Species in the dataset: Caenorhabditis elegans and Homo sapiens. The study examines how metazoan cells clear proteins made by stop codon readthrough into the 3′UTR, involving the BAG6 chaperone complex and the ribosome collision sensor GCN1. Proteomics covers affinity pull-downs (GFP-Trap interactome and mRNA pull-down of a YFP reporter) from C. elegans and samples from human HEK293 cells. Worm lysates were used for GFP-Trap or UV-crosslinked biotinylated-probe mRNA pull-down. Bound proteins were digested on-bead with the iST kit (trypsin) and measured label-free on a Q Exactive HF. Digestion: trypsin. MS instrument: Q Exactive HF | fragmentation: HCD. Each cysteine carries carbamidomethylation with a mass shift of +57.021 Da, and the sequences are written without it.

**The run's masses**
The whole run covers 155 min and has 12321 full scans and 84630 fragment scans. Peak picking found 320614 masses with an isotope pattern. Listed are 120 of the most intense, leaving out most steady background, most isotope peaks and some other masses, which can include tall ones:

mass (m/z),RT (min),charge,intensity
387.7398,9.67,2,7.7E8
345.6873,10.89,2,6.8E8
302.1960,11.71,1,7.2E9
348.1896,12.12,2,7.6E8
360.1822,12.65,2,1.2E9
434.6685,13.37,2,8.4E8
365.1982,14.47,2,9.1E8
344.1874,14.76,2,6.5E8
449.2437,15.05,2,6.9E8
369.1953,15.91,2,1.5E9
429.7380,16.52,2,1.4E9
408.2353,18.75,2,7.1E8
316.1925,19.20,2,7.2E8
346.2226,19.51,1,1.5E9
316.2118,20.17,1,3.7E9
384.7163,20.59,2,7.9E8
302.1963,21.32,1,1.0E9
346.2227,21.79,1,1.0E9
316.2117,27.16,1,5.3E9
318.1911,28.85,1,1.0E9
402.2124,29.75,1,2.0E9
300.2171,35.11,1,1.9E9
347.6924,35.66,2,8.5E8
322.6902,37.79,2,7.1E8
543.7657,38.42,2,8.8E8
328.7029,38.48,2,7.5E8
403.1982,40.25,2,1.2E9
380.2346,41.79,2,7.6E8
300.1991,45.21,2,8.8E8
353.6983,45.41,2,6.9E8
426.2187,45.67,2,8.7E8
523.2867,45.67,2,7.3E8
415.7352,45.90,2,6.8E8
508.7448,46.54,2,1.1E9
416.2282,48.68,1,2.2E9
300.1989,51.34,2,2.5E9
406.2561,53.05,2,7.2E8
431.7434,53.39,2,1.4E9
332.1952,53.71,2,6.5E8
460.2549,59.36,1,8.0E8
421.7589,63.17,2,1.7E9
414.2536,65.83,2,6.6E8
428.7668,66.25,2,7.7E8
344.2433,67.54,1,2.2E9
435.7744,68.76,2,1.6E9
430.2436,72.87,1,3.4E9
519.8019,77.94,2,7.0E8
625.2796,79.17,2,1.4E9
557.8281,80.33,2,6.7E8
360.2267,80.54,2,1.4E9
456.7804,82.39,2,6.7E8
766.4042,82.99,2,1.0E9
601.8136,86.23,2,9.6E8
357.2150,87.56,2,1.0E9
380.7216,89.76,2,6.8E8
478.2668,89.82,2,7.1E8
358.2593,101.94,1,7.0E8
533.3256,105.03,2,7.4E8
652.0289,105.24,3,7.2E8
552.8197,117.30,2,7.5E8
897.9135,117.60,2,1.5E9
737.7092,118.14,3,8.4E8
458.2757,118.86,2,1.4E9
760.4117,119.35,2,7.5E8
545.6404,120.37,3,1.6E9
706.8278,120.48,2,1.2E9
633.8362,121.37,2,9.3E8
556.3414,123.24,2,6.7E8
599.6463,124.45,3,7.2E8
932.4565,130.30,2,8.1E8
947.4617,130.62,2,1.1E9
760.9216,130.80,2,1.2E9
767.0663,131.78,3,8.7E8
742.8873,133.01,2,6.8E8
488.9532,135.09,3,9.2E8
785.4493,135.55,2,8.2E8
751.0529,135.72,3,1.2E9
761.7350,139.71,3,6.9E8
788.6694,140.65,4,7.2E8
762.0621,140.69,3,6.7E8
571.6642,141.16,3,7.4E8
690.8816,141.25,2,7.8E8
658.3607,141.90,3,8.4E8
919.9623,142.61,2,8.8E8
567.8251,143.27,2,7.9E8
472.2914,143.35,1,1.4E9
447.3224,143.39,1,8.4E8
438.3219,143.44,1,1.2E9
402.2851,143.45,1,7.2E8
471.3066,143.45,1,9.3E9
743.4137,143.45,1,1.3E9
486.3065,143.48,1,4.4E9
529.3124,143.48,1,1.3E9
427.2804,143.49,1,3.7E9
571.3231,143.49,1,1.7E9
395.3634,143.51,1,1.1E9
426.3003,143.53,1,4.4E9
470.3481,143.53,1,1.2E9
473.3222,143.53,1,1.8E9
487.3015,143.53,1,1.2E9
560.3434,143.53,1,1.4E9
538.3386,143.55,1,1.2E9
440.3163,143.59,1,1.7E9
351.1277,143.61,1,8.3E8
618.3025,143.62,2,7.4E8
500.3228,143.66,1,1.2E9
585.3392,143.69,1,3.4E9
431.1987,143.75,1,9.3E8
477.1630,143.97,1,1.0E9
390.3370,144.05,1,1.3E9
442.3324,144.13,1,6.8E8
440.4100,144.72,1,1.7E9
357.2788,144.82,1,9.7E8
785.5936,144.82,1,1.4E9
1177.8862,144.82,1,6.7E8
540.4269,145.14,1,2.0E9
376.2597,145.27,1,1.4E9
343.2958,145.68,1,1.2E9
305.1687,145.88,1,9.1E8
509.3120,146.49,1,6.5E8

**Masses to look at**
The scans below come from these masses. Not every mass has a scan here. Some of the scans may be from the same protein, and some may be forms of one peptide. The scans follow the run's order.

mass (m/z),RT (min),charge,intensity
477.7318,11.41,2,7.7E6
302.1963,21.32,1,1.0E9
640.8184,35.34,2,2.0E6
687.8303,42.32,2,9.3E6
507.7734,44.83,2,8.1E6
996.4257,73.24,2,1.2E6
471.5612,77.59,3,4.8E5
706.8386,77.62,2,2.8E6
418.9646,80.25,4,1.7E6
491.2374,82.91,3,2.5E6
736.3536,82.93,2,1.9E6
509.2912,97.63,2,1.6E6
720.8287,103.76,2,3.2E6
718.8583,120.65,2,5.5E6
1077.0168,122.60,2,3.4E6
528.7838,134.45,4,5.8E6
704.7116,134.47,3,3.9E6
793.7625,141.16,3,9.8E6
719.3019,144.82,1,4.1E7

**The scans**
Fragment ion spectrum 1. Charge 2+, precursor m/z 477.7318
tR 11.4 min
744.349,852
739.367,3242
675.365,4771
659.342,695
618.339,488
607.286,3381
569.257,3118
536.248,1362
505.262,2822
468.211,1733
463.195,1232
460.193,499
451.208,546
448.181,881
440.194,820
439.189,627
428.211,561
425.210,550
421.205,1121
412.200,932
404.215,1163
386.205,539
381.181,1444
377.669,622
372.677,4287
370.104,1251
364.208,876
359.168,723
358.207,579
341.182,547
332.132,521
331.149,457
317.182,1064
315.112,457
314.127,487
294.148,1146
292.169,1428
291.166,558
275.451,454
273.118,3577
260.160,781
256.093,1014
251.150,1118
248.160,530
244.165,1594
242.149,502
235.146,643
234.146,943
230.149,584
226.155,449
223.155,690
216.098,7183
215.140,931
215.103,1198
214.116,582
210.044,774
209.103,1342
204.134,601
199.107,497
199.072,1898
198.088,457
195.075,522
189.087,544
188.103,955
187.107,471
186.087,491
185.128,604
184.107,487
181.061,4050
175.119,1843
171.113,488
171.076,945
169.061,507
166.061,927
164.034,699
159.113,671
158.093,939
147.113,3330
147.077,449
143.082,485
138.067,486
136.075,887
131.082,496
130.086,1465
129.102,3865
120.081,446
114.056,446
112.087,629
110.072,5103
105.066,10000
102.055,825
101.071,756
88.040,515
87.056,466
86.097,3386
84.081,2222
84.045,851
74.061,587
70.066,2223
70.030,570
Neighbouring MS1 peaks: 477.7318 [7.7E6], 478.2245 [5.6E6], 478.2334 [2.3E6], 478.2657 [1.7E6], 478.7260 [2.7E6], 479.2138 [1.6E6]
Annotated peaks:
ion	m/z
y1 +K	147.113
y2 +M[Oxidation]	294.148
y3 +S	381.181
y4 +S	468.211
y5 +T	569.257
y7 +GI	739.367
b2 +SQ	216.098
b3 +G	273.118
b4 +I	386.205
y1-H2O	129.102
y1-NH3	130.086
y2-CH4SO	230.149
y3-CH4SO	317.182
y4-CH4SO	404.215
y5-CH4SO	505.262
y7-CH4SO	675.365
y8-H2O²⁺	425.210
b2-H2O	198.088
b2-NH3	199.072
b3-NH3	256.093
b8-CH4SO	744.349
a2	188.103
a4	358.207
imm(T)	74.061
imm(Q-NH3)	84.045
imm(K-NH3)	84.081
imm(L/I)	86.097
imm(Q)	101.071
Rank 1: SQGITSSM[Oxidation]K (99%)
Protein: Late endosomal/lysosomal adaptor and MAPK and MTOR activator 1 (CELE_Y45G5AL.1, Q8WTM0)

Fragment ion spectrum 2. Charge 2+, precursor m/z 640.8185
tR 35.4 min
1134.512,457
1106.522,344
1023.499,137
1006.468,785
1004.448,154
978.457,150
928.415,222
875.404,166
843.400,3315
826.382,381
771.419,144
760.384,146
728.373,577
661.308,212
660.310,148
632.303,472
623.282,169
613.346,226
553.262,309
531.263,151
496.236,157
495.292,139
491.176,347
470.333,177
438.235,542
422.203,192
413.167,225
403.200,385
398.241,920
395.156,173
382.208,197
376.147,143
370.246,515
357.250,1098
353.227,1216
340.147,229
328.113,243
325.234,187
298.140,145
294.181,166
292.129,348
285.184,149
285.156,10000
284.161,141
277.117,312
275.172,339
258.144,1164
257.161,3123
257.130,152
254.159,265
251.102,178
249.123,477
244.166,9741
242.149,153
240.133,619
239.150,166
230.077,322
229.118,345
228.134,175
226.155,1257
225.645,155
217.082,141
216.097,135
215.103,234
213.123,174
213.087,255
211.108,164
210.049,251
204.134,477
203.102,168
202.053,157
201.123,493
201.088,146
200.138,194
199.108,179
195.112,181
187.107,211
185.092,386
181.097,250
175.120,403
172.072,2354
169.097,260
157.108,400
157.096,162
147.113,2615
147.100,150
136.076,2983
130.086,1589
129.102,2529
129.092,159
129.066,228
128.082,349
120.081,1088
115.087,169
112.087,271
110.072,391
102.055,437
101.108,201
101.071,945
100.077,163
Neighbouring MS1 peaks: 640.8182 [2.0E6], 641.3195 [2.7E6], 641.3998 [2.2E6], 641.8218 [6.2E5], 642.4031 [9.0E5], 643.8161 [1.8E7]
Annotated peaks:
ion	m/z
y1 +K	147.113
y2 +Q	275.172
y3 +Y	438.235
y4 +D	553.262
y7 +PYD	928.415
b2 +RP	254.159
b3 +V	353.227
b5 +PY	613.346
b6 +D	728.373
b7 +D	843.400
b7²⁺	422.203
b8 +Y	1006.468
b9 +Q	1134.512
y1-H2O	129.102
y1-NH3	130.086
y2-H2O	257.161
y2-NH3	258.144
y9-H2O	1106.522
b7-NH3	826.382
a3	325.234
precursor-NH3²⁺	632.303
PVP internal	294.181
PYDD internal	491.176
imm(Q)	101.071
imm(K)	101.108
imm(R-NH3)	112.087
imm(Y)	136.076
Rank 1: RPVPYDDYQK (99%)
Protein: CCAAT/enhancer-binding protein homolog 1 (cebp-1, Q18909)

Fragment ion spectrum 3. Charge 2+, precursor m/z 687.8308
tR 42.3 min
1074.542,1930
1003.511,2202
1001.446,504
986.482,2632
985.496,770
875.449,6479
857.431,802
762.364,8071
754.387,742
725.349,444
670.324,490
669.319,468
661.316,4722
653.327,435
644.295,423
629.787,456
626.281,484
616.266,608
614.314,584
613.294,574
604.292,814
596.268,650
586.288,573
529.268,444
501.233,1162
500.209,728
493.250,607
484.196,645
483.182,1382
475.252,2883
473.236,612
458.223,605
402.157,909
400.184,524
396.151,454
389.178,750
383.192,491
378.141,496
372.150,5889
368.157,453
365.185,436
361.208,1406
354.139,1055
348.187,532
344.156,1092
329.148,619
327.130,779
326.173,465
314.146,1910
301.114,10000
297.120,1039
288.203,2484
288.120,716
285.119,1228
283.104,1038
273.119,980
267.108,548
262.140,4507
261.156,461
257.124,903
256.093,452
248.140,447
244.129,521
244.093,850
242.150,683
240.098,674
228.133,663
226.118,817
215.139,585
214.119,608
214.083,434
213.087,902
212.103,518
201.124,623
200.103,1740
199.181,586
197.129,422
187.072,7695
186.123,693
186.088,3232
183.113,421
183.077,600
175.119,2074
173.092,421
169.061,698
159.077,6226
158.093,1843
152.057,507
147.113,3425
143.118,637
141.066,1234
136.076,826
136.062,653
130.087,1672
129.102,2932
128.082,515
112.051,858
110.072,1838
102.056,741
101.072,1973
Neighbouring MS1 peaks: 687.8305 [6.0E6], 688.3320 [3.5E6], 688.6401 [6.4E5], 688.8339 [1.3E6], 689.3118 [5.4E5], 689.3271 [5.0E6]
Annotated peaks:
ion	m/z
y1 +K	147.113
y2 +D	262.140
y3 +V	361.208
y4 +N	475.252
y5 +E	604.292
y6 +G	661.316
y7 +T	762.364
y8 +L	875.449
y9 +Q	1003.511
y10 +A	1074.542
b2 +DA	187.072
b3 +N	301.114
b4 +A	372.150
b5 +Q	500.209
b6 +L	613.294
y1-H2O	129.102
y1-NH3	130.087
y2-H2O	244.129
y4-NH3	458.223
y5-H2O	586.288
y6-NH3	644.295
y8-H2O	857.431
y9-H2O	985.496
y9-NH3	986.482
y9-H2O²⁺	493.250
b2-H2O	169.061
b3-H2O	283.104
b4-H2O	354.139
b5-NH3	483.182
b6-NH3	596.268
a2	159.077
a3	273.119
a4	344.156
AN-CO internal	158.093
AN internal	186.088
NV-CO internal	186.123
LT-H2O internal	197.129
AQ internal	200.103
NV internal	214.119
LT internal	215.139
QL internal	242.150
EN internal	244.093
ANA internal	257.124
TGE internal	288.120
NAQ internal	314.146
NVD internal	329.148
GENV internal	400.184
imm(Q)	101.072
imm(E)	102.056
Rank 1: DANAQLTGENVDK (99%)
Protein: Alanine--tRNA ligase, cytoplasmic (aars-2, O01541)

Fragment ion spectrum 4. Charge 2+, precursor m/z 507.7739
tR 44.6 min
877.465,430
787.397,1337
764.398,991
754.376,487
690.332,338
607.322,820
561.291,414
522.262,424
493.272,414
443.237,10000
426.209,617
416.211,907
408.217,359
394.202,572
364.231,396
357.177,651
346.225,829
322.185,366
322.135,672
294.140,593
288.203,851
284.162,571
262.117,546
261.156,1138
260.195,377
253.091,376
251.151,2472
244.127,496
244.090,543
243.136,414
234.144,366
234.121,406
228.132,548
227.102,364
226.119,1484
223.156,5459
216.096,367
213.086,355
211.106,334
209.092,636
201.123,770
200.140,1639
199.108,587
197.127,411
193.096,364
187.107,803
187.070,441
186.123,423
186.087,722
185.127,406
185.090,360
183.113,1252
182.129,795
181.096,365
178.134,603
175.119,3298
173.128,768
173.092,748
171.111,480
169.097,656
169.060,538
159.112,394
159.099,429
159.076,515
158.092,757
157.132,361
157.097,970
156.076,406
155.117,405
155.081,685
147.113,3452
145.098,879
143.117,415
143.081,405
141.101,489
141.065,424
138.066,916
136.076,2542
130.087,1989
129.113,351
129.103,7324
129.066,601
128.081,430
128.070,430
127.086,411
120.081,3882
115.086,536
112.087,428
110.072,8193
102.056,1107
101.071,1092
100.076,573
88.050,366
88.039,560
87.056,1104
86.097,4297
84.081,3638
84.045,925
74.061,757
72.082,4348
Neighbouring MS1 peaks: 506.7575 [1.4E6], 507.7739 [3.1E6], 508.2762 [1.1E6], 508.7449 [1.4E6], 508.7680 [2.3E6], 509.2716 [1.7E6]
Annotated peaks:
ion	m/z
y1 +K	147.113
y2 +N	261.156
y3 +F	408.217
y4 +N	522.262
y6 +LE	764.398
y7 +I	877.465
b2 +HI	251.151
b3 +L	364.231
b4 +E	493.272
b5 +N	607.322
b6 +F	754.376
y1-H2O	129.103
y1-NH3	130.087
y2-NH3	244.127
b3-H2O	346.225
b7-NH3²⁺	426.209
a2	223.156
imm(L/I)	86.097
imm(N)	87.056
imm(E)	102.056
imm(H)	110.072
imm(F)	120.081
Rank 1: HILENFNK (99%)
Protein: CCAAT/enhancer-binding protein homolog 1 (cebp-1, Q18909)

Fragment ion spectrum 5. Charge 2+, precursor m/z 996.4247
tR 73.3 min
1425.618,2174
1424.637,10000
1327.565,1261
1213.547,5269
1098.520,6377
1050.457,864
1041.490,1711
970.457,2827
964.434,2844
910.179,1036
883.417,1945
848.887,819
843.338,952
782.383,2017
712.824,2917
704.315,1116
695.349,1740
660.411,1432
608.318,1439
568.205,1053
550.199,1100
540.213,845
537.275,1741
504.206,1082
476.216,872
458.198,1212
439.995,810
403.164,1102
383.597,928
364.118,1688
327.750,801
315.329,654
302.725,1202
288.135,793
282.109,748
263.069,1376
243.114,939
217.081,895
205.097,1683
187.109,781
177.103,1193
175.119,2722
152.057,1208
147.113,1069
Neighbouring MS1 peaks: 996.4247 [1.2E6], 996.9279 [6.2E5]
Annotated peaks:
ion	m/z
y1 +R	175.119
y5	537.275
y6 +A	608.318
y7 +S	695.349
y8 +S	782.383
y9 +T	883.417
y10 +S	970.457
y11 +A	1041.490
y12 +G	1098.520
y13 +N[Deamidated]	1213.547
y15 +PN	1424.637
y15²⁺	712.824
b2 +GF	205.097
b5 +TDM[Oxidation]	568.205
y15-NH3²⁺	704.315
b3-H2O	288.135
b4-H2O	403.164
b5-CH4SO	504.206
b5-H2O	550.199
a2	177.103
a5	540.213
TD internal	217.081
DM[Oxidation] internal	263.069
TDM[Oxidation] internal	364.118
Rank 1: GFTDM[Oxidation]PNN[Deamidated]GASTSSAGSFAR (98%)
Protein: CCAAT/enhancer-binding protein homolog 1 (cebp-1, Q18909)

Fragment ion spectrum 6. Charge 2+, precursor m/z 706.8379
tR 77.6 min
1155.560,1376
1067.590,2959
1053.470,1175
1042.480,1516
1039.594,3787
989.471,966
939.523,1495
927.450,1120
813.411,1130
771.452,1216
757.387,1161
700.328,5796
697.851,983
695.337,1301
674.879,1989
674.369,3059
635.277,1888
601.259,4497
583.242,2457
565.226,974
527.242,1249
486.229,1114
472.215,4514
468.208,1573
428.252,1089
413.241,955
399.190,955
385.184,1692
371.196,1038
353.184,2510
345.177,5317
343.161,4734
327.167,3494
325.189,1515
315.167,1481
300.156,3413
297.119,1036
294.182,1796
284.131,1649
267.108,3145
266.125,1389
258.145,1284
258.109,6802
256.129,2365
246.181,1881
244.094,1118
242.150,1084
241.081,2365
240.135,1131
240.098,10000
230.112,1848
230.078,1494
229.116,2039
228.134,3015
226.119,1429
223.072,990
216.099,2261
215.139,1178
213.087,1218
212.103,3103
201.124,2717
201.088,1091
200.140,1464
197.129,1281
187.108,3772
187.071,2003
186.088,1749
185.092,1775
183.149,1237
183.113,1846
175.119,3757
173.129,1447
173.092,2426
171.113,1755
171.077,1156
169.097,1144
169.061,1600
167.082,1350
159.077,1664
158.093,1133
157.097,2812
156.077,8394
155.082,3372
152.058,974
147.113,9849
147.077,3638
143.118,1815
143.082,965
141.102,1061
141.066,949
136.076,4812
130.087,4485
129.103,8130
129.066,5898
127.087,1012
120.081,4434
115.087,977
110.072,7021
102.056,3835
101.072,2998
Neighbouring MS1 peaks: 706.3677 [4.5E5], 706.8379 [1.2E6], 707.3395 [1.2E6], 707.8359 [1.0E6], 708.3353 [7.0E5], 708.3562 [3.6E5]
Annotated peaks:
ion	m/z
y1 +H	156.077
y3 +TQ	385.184
y4 +S	472.215
y5 +E	601.259
y6 +V	700.328
y7 +I	813.411
y8 +N	927.450
y9 +D	1042.480
y10 +L	1155.560
b2 +EQ	258.109
b3 +L	371.196
y2-H2O	266.125
y2-NH3	267.108
b2-H2O	240.098
b2-NH3	241.081
b3-H2O	353.184
b4-H2O	468.208
b5-NH3	583.242
b6-H2O	695.337
a1	102.056
a2	230.112
LDN internal	343.161
imm(Q)	101.072
imm(H)	110.072
Rank 1: EQLDNIVESTQH (99%)
Protein: Late endosomal/lysosomal adaptor and MAPK and MTOR activator 1 (CELE_Y45G5AL.1, Q8WTM0)

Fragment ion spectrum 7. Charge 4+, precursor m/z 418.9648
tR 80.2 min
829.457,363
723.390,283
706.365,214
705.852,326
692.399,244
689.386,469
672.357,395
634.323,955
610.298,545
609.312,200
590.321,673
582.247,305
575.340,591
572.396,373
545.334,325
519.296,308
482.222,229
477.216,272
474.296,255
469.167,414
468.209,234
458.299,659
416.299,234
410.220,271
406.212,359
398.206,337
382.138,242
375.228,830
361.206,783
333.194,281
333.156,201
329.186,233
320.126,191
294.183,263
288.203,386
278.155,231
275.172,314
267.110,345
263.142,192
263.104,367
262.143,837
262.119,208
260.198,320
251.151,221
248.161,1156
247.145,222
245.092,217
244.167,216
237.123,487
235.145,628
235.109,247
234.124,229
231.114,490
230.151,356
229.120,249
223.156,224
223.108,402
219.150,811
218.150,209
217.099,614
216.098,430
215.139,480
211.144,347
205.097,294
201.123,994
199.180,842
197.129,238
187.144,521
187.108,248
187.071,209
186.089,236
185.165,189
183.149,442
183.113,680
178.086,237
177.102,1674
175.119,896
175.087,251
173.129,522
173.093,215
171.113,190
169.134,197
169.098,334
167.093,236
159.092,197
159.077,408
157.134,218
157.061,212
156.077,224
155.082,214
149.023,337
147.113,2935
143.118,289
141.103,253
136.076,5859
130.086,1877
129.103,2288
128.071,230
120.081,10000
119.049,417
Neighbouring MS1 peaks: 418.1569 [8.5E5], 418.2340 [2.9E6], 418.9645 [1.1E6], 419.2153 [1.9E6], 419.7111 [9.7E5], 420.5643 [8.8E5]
Annotated peaks:
ion	m/z
y1 +K	147.113
y2 +T	248.161
y4 +PL	458.299
y5 +S	545.334
y6 +F	692.399
y7 +H	829.457
y12²⁺	705.852
b2 +VY	263.142
y1-H2O	129.103
y1-NH3	130.086
y2-H2O	230.151
b8-H2O²⁺	482.222
a2	235.145
PL-CO internal	183.149
LT-CO internal	187.144
LT-H2O internal	197.129
PL internal	211.144
LT internal	215.139
FS-H2O internal	217.099
HI-CO internal	223.156
FS internal	235.109
HI internal	251.151
EH internal	267.110
DEH internal	382.138
SDEH internal	469.167
imm(F)	120.081
imm(Y)	136.076
Rank 1: VYSDEHIHFSPLTK (90%)
Protein: Calpain-5 (tra-3, Q22036)

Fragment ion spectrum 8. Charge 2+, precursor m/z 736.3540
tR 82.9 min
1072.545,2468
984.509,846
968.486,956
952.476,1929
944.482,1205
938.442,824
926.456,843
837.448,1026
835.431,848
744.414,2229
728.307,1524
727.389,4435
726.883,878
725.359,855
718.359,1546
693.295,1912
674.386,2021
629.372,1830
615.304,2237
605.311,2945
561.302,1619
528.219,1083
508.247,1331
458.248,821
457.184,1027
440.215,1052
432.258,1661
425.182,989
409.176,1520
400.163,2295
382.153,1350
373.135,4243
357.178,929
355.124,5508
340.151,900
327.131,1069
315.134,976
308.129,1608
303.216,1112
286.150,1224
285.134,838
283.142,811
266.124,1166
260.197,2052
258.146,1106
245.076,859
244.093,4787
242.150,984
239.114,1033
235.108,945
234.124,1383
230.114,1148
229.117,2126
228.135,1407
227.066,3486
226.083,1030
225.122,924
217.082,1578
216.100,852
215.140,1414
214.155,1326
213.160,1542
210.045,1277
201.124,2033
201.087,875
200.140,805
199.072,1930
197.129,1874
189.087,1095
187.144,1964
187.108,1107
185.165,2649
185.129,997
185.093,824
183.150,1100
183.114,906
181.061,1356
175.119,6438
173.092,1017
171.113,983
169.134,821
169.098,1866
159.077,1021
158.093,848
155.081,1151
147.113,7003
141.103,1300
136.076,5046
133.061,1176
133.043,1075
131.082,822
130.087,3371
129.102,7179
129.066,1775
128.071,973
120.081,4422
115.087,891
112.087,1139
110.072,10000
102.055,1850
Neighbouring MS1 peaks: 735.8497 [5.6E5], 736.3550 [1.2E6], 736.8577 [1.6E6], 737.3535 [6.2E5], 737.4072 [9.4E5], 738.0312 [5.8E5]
Annotated peaks:
ion	m/z
y1 +K	147.113
y2 +L	260.197
y6	744.414
y8 +AE	944.482
y10 +GA	1072.545
y11²⁺ +H	605.311
b3 +DFH	400.163
b4 +G	457.184
b5 +A	528.219
b7 +AE	728.307
b9 +PL	938.442
y1-H2O	129.102
y1-NH3	130.087
y6-NH3	727.389
b3-H2O	382.153
a2	235.108
HGA internal	266.124
imm(E)	102.055
imm(H)	110.072
imm(F)	120.081
imm(C(cam))	133.043
Rank 1: DFHGAAEPLCNLK (99%)
Protein: Putative metallophosphoesterase F40B5.2 (F40B5.2, Q09320)

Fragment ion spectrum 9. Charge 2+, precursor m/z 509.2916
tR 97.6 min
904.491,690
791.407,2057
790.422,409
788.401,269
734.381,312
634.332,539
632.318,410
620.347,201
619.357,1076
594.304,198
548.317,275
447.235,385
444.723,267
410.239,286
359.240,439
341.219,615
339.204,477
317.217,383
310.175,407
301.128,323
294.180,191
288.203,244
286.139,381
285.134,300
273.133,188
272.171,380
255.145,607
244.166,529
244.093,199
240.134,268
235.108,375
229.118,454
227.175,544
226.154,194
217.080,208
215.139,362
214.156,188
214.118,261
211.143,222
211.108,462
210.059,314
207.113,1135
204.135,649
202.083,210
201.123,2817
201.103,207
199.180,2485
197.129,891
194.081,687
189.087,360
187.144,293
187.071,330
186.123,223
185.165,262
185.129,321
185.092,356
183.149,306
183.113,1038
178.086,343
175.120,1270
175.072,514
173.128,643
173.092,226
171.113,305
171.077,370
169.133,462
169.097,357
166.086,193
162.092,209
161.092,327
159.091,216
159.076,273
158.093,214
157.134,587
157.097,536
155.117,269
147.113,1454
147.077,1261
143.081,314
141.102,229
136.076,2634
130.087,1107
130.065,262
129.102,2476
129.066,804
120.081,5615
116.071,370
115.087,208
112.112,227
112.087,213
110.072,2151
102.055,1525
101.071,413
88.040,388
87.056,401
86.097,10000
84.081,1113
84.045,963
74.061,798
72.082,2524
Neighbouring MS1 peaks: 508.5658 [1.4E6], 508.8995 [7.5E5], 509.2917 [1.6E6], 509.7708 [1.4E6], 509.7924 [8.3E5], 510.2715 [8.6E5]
Annotated peaks:
ion	m/z
y1 +R	175.120
y2 +P	272.171
y4 +YL	548.317
y5 +A	619.357
y6 +D	734.381
y7 +G	791.407
y8 +L	904.491
b2 +IL	227.175
y1-NH3	158.093
y2-NH3	255.145
a2	199.180
GDA internal	244.093
LGD internal	286.139
imm(L/I)	86.097
imm(D)	88.040
imm(R-NH3)	112.087
imm(Y)	136.076
Rank 1: ILGDAYLPR (95%)
Protein: F-box C protein (fbxc-51, Q9N4X2)

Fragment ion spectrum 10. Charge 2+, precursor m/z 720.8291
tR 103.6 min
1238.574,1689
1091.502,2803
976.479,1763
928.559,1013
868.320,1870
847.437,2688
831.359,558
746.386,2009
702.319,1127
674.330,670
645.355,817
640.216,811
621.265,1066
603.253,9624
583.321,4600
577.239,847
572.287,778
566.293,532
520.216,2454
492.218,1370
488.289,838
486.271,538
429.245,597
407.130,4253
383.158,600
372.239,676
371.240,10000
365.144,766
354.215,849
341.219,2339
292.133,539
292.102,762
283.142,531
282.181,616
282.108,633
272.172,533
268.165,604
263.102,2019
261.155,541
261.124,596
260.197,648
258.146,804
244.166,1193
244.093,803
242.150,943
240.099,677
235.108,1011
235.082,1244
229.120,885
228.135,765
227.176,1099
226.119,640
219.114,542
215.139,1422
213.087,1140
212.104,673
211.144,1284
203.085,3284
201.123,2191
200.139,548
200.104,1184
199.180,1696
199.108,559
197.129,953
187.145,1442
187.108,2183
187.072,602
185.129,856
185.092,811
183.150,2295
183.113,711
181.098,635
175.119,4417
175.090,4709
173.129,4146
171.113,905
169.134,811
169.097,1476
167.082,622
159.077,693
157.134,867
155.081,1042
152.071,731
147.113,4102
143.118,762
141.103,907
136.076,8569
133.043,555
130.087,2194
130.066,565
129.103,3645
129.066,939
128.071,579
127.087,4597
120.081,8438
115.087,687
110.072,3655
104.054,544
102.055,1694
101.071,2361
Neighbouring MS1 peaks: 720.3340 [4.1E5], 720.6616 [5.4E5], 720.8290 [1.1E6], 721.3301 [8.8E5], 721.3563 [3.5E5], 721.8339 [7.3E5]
Annotated peaks:
ion	m/z
y1 +R	175.119
y3 +PV	371.240
y4 +D	486.271
y5 +P	583.321
y6 +Y	746.386
y7 +T	847.437
y8 +E	976.479
y9 +D	1091.502
y10 +F	1238.574
b2 +AM	203.085
y3-NH3	354.215
y5-NH3	566.293
a2	175.090
imm(E)	102.055
imm(M)	104.054
imm(F)	120.081
imm(Y)	136.076
Rank 1: AMFDETYPDPVR (99%)
Protein: Alanine--tRNA ligase, cytoplasmic (aars-2, O01541)

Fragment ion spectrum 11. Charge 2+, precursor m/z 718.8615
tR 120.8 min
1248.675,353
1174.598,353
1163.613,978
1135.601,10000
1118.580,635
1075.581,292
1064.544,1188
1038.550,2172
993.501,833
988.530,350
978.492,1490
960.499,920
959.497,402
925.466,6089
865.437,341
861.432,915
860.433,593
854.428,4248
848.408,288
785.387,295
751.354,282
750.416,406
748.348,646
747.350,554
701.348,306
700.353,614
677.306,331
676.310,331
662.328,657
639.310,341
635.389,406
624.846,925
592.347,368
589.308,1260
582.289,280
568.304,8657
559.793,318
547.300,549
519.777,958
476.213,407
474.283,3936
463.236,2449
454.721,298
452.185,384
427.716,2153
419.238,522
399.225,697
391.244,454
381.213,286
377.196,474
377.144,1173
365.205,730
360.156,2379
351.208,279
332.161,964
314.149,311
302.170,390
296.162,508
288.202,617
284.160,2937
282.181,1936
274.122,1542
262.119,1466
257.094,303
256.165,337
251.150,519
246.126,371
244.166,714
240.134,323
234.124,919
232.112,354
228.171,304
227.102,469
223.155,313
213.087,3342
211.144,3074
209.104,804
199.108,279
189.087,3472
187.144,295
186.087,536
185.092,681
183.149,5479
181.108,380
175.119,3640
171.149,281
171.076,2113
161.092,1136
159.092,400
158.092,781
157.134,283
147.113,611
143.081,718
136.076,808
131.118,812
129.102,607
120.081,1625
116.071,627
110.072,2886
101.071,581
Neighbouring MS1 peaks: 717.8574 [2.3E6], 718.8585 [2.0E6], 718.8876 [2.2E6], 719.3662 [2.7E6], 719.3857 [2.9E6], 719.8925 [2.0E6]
Annotated peaks:
ion	m/z
y1 +R	175.119
y2 +L	288.202
y5 +LYA	635.389
y6 +D	750.416
y7 +D	865.437
y9 +GA	993.501
y10 +A	1064.544
y11 +V	1163.613
y12²⁺ +C	662.328
b2 +LC	274.122
y1-NH3	158.092
y7-NH3	848.408
a2	246.126
imm(Y)	136.076
Rank 1: LCVAGADDLYALR (90%)
Protein: Putative metallophosphoesterase F40B5.2 (F40B5.2, Q09320)

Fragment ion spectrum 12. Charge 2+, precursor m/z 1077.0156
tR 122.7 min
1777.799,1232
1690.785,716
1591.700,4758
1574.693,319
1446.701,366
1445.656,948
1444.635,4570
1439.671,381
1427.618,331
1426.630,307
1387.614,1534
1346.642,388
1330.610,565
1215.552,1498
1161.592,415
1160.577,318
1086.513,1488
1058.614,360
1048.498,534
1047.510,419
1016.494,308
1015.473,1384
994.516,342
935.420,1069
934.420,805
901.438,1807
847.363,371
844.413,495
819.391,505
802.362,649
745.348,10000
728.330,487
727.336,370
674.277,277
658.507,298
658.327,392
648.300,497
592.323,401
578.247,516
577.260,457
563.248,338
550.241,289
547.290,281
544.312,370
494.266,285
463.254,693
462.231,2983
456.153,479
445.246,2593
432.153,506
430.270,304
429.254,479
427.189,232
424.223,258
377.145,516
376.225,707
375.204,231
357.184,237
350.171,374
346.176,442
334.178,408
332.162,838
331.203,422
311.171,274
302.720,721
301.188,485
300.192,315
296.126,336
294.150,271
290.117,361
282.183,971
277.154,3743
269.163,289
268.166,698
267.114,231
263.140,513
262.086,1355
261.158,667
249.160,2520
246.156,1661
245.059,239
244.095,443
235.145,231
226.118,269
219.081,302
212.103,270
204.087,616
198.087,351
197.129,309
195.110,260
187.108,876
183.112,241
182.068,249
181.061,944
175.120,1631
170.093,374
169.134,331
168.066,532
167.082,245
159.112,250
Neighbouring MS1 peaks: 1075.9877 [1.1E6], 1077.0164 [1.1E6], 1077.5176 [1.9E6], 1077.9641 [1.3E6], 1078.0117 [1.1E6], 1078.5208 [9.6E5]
Annotated peaks:
ion	m/z
y1 +R	175.120
y2 +A	246.156
y3 +E	375.204
y4 +S	462.231
y5 +D	577.260
y6 +A	648.300
y7 +P	745.348
y8 +V	844.413
y9 +G	901.438
y10 +N	1015.473
y11 +A	1086.513
y12 +E	1215.552
y13 +D	1330.610
y14 +G	1387.614
y15 +G	1444.635
y16 +F	1591.700
y17 +V	1690.785
y18 +S	1777.799
b2 +LY	277.154
b3 +V	376.225
b4 +S	463.254
y3-H2O	357.184
y7-H2O	727.336
y7-NH3	728.330
y15-H2O	1426.630
y15-NH3	1427.618
y16-NH3	1574.693
b4-H2O	445.246
b5-H2O	544.312
a2	249.160
VS-CO internal	159.112
VP-CO internal	169.134
VS internal	187.108
VP internal	197.129
YV-CO internal	235.145
YV internal	263.140
VPA internal	268.166
YVS-H2O internal	332.162
SVF internal	334.178
YVS internal	350.171
FGGD internal	377.145
Rank 1: LYVSVFGGDEANGVPADSEAR (99%)
Protein: Alanine--tRNA ligase, cytoplasmic (aars-2, O01541)

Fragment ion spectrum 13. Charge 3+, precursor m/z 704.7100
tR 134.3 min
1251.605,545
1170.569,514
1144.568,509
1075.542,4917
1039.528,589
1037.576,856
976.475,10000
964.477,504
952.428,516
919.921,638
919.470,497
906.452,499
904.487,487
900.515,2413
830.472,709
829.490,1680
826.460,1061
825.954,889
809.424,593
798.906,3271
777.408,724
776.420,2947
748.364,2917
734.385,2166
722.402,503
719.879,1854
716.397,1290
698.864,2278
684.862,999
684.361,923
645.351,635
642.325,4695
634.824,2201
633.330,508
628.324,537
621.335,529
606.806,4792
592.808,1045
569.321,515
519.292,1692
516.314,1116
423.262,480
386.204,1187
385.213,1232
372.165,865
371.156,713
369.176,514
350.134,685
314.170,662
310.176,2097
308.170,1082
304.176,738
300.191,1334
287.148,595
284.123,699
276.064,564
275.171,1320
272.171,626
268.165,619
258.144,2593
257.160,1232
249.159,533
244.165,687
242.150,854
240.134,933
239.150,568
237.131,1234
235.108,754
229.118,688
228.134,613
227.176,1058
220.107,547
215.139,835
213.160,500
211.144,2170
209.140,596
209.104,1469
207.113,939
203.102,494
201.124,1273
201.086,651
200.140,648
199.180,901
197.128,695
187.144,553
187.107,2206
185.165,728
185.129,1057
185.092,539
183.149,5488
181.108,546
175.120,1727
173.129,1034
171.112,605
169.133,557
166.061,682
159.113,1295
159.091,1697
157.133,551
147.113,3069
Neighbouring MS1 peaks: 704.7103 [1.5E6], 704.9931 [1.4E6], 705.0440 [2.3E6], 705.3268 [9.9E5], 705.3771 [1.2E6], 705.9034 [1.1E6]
Annotated peaks:
ion	m/z
y1 +K	147.113
y2 +Q	275.171
y4 +LQ	516.314
y5 +E	645.351
y6 +A	716.397
y8 +AL	900.515
y9 +H	1037.576
y9²⁺	519.292
b2 +FR	304.176
b5 +DTL	633.330
b6 +D	748.364
b8 +LD	976.475
b9 +V	1075.542
b10²⁺ +H	606.806
b11²⁺ +A	642.325
b12²⁺ +L	698.864
b13²⁺ +A	734.385
b14²⁺ +E	798.906
b16²⁺ +LQ	919.470
y2-H2O	257.160
y2-NH3	258.144
y3-NH3	386.204
y5-NH3	628.324
b2-NH3	287.148
b5-H2O²⁺	308.170
AL-CO internal	157.133
HA-CO internal	181.108
AL internal	185.129
TL-CO internal	187.144
TL-H2O internal	197.128
AE internal	201.086
LD-CO internal	201.124
HA internal	209.104
TL internal	215.139
LD internal	229.118
LQ internal	242.150
LAE internal	314.170
Rank 1: FRDTLDLDVHALAELQQK (99%)
Protein: Alanine--tRNA ligase, cytoplasmic (aars-2, O01541)

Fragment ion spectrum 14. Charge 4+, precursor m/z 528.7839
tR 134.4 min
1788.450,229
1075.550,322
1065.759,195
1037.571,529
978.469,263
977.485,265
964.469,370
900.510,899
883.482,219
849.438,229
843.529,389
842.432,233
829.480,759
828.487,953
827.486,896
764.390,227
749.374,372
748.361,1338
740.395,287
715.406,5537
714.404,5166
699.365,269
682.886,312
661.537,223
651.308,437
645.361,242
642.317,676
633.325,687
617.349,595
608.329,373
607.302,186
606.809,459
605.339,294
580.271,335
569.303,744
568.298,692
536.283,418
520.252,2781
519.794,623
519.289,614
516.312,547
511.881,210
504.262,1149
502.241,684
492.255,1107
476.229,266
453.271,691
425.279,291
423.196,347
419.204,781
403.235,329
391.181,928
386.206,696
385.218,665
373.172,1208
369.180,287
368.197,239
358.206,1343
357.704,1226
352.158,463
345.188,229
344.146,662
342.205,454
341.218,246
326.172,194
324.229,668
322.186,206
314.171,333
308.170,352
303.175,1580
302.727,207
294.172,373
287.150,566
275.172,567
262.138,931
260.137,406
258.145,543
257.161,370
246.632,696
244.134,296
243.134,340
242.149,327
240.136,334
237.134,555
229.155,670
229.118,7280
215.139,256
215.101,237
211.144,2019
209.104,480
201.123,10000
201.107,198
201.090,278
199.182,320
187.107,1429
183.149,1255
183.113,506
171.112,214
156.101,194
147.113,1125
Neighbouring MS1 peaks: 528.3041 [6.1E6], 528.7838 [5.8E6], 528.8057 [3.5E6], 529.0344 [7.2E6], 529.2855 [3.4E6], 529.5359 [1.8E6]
The same neutral mass as scan 13, at another charge and at about the same time. Recurring here: that scan's b11²⁺, y1, y2, y4, y5, y8, y9 and y9²⁺.
Annotated peaks:
ion	m/z
y1 +K	147.113
y2 +Q	275.172
y3 +Q	403.235
y4 +L	516.312
y5 +E	645.361
y7 +LA	829.480
y8 +A	900.510
y9 +H	1037.571
y9²⁺	519.289
y12²⁺ +LDV	682.886
y13²⁺ +D	740.395
b3 +FRD	419.204
b4 +T	520.252
b5 +L	633.325
b6 +D	748.361
b9 +LDV	1075.550
b10²⁺ +H	606.809
b11²⁺ +A	642.317
y2-H2O	257.161
y2-NH3	258.145
y3-H2O	385.218
y3-NH3	386.206
y5-H2O²⁺	314.171
y6-NH3	699.365
y8-NH3	883.482
b2-NH3	287.150
b4-H2O	502.241
b5-H2O²⁺	308.170
a4	492.255
a5	605.339
HAL internal	322.186
DLD internal	344.146
DVHA internal	423.196
y9²⁺ isotope	519.794
Rank 1: FRDTLDLDVHALAELQQK (99%)
Protein: Alanine--tRNA ligase, cytoplasmic (aars-2, O01541)
Further peaks fit a co-eluting peptide: DLLPLIEDK/2 at m/z 528.30, with b2 229.118, y2 262.138, b3 342.205, y3 391.181, y5 617.349, y6 714.404, y7 827.486

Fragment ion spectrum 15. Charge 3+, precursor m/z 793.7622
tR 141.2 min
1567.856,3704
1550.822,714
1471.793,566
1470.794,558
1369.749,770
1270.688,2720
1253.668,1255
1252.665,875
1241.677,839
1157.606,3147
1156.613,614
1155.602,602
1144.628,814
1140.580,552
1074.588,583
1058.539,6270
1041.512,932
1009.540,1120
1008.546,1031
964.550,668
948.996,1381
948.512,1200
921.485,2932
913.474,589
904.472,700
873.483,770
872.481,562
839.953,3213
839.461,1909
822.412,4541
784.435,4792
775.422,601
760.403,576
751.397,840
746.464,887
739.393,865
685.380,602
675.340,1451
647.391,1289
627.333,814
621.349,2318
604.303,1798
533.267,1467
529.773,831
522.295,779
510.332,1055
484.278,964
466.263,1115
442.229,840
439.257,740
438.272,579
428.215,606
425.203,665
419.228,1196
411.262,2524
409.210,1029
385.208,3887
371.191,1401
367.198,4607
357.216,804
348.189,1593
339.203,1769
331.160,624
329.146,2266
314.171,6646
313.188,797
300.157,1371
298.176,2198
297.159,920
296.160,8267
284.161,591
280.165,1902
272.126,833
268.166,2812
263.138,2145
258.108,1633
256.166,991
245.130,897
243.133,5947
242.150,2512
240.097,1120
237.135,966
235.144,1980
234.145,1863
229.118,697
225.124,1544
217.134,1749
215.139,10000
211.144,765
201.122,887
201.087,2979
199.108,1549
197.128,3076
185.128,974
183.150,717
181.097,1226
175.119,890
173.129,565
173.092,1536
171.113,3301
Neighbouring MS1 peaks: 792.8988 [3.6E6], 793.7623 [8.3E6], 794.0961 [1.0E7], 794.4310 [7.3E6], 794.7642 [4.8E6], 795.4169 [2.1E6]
Annotated peaks:
ion	m/z
y2 +SK	234.145
y3 +N	348.189
y4 +A	419.228
y5 +N	533.267
y6 +A	604.303
y7 +A	675.340
y8 +F	822.412
y9 +V	921.485
y10 +H	1058.539
y10²⁺	529.773
y11 +V	1157.606
y12 +L	1270.688
y13 +V	1369.749
y13²⁺	685.380
y14 +T	1470.794
y15 +P	1567.856
y15²⁺	784.435
y18²⁺ +AEQ	948.512
b2 +EL	243.133
b3 +A	314.171
b4 +A	385.208
b5 +V	484.278
y3-NH3	331.160
y10-NH3	1041.512
y11-NH3	1140.580
y12-H2O	1252.665
y12-NH3	1253.668
y12-NH3²⁺	627.333
y15-NH3	1550.822
y15-H2O²⁺	775.422
y16-H2O²⁺	839.461
y16-NH3²⁺	839.953
y17-NH3²⁺	904.472
b2-H2O	225.124
b3-H2O	296.160
b4-H2O	367.198
b5-H2O	466.263
a2	215.139
a4	357.216
AV internal	171.113
AE-CO internal	173.092
TV-CO internal	173.129
PT-H2O internal	181.097
LA internal	185.128
PT internal	199.108
AE internal	201.087
TV internal	201.122
VH internal	237.135
EQ-H2O internal	240.097
AAV internal	242.150
LAA internal	256.166
EQ internal	258.108
PTV-H2O internal	280.165
PTV internal	298.176
VAE internal	300.157
AAVA internal	313.188
AEQ internal	329.146
AVAE internal	371.191
PTVL internal	411.262
VAEQ internal	428.215
PTVLV internal	510.332
PTVLVH internal	647.391
y14 isotope	1471.793
Rank 1: ELAAVAEQPTVLVHVFAANANSK (99%)
Protein: Alanine--tRNA ligase, cytoplasmic (aars-2, O01541)

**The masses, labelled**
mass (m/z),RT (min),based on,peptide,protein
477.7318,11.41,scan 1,SQGITSSM[Oxidation]K,Late endosomal/lysosomal adaptor and MAPK and MTOR activator 1 (Q8WTM0)
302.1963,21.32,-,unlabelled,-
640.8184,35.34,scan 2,RPVPYDDYQK,cebp-1
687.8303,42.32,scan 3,DANAQLTGENVDK,aars-2
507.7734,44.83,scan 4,HILENFNK,cebp-1
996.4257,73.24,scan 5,GFTDM[Oxidation]PNN[Deamidated]GASTSSAGSFAR,cebp-1
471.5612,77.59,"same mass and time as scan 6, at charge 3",EQLDNIVESTQH,Late endosomal/lysosomal adaptor and MAPK and MTOR activator 1 (Q8WTM0)
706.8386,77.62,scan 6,EQLDNIVESTQH,Late endosomal/lysosomal adaptor and MAPK and MTOR activator 1 (Q8WTM0)
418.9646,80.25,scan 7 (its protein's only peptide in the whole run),VYSDEHIHFSPLTK,tra-3 (rests on one peptide)
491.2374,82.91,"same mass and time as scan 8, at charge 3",DFHGAAEPLCNLK,F40B5.2
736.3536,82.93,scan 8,DFHGAAEPLCNLK,F40B5.2
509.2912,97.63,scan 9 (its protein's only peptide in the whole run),ILGDAYLPR,fbxc-51 (rests on one peptide)
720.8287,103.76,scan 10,AMFDETYPDPVR,aars-2
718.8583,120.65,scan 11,LCVAGADDLYALR,F40B5.2
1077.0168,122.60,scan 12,LYVSVFGGDEANGVPADSEAR,aars-2
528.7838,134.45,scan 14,FRDTLDLDVHALAELQQK,aars-2
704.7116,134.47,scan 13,FRDTLDLDVHALAELQQK,aars-2
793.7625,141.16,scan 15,ELAAVAEQPTVLVHVFAANANSK,aars-2
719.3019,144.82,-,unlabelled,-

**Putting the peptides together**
- Scans 1 and 6: 2 peptides of Late endosomal/lysosomal adaptor and MAPK and MTOR activator 1 (CELE_Y45G5AL.1, Q8WTM0). These scans cover residues 112-123 and 237-245 of its 275 residues.
- Scans 2, 4 and 5: 3 peptides of CCAAT/enhancer-binding protein homolog 1 (cebp-1, Q18909). These scans cover residues 31-50, 169-178 and 312-319 of its 319 residues.
- Scans 3, 10, 12, 13, 14 and 15: 5 peptides of Alanine--tRNA ligase, cytoplasmic (aars-2, O01541). These scans cover residues 133-153, 460-477, 685-696, 854-876 and 939-951 of its 968 residues.
- Scans 8 and 11: 2 peptides of Putative metallophosphoesterase F40B5.2 (F40B5.2, Q09320). These scans cover residues 296-308 and 356-368 of its 482 residues.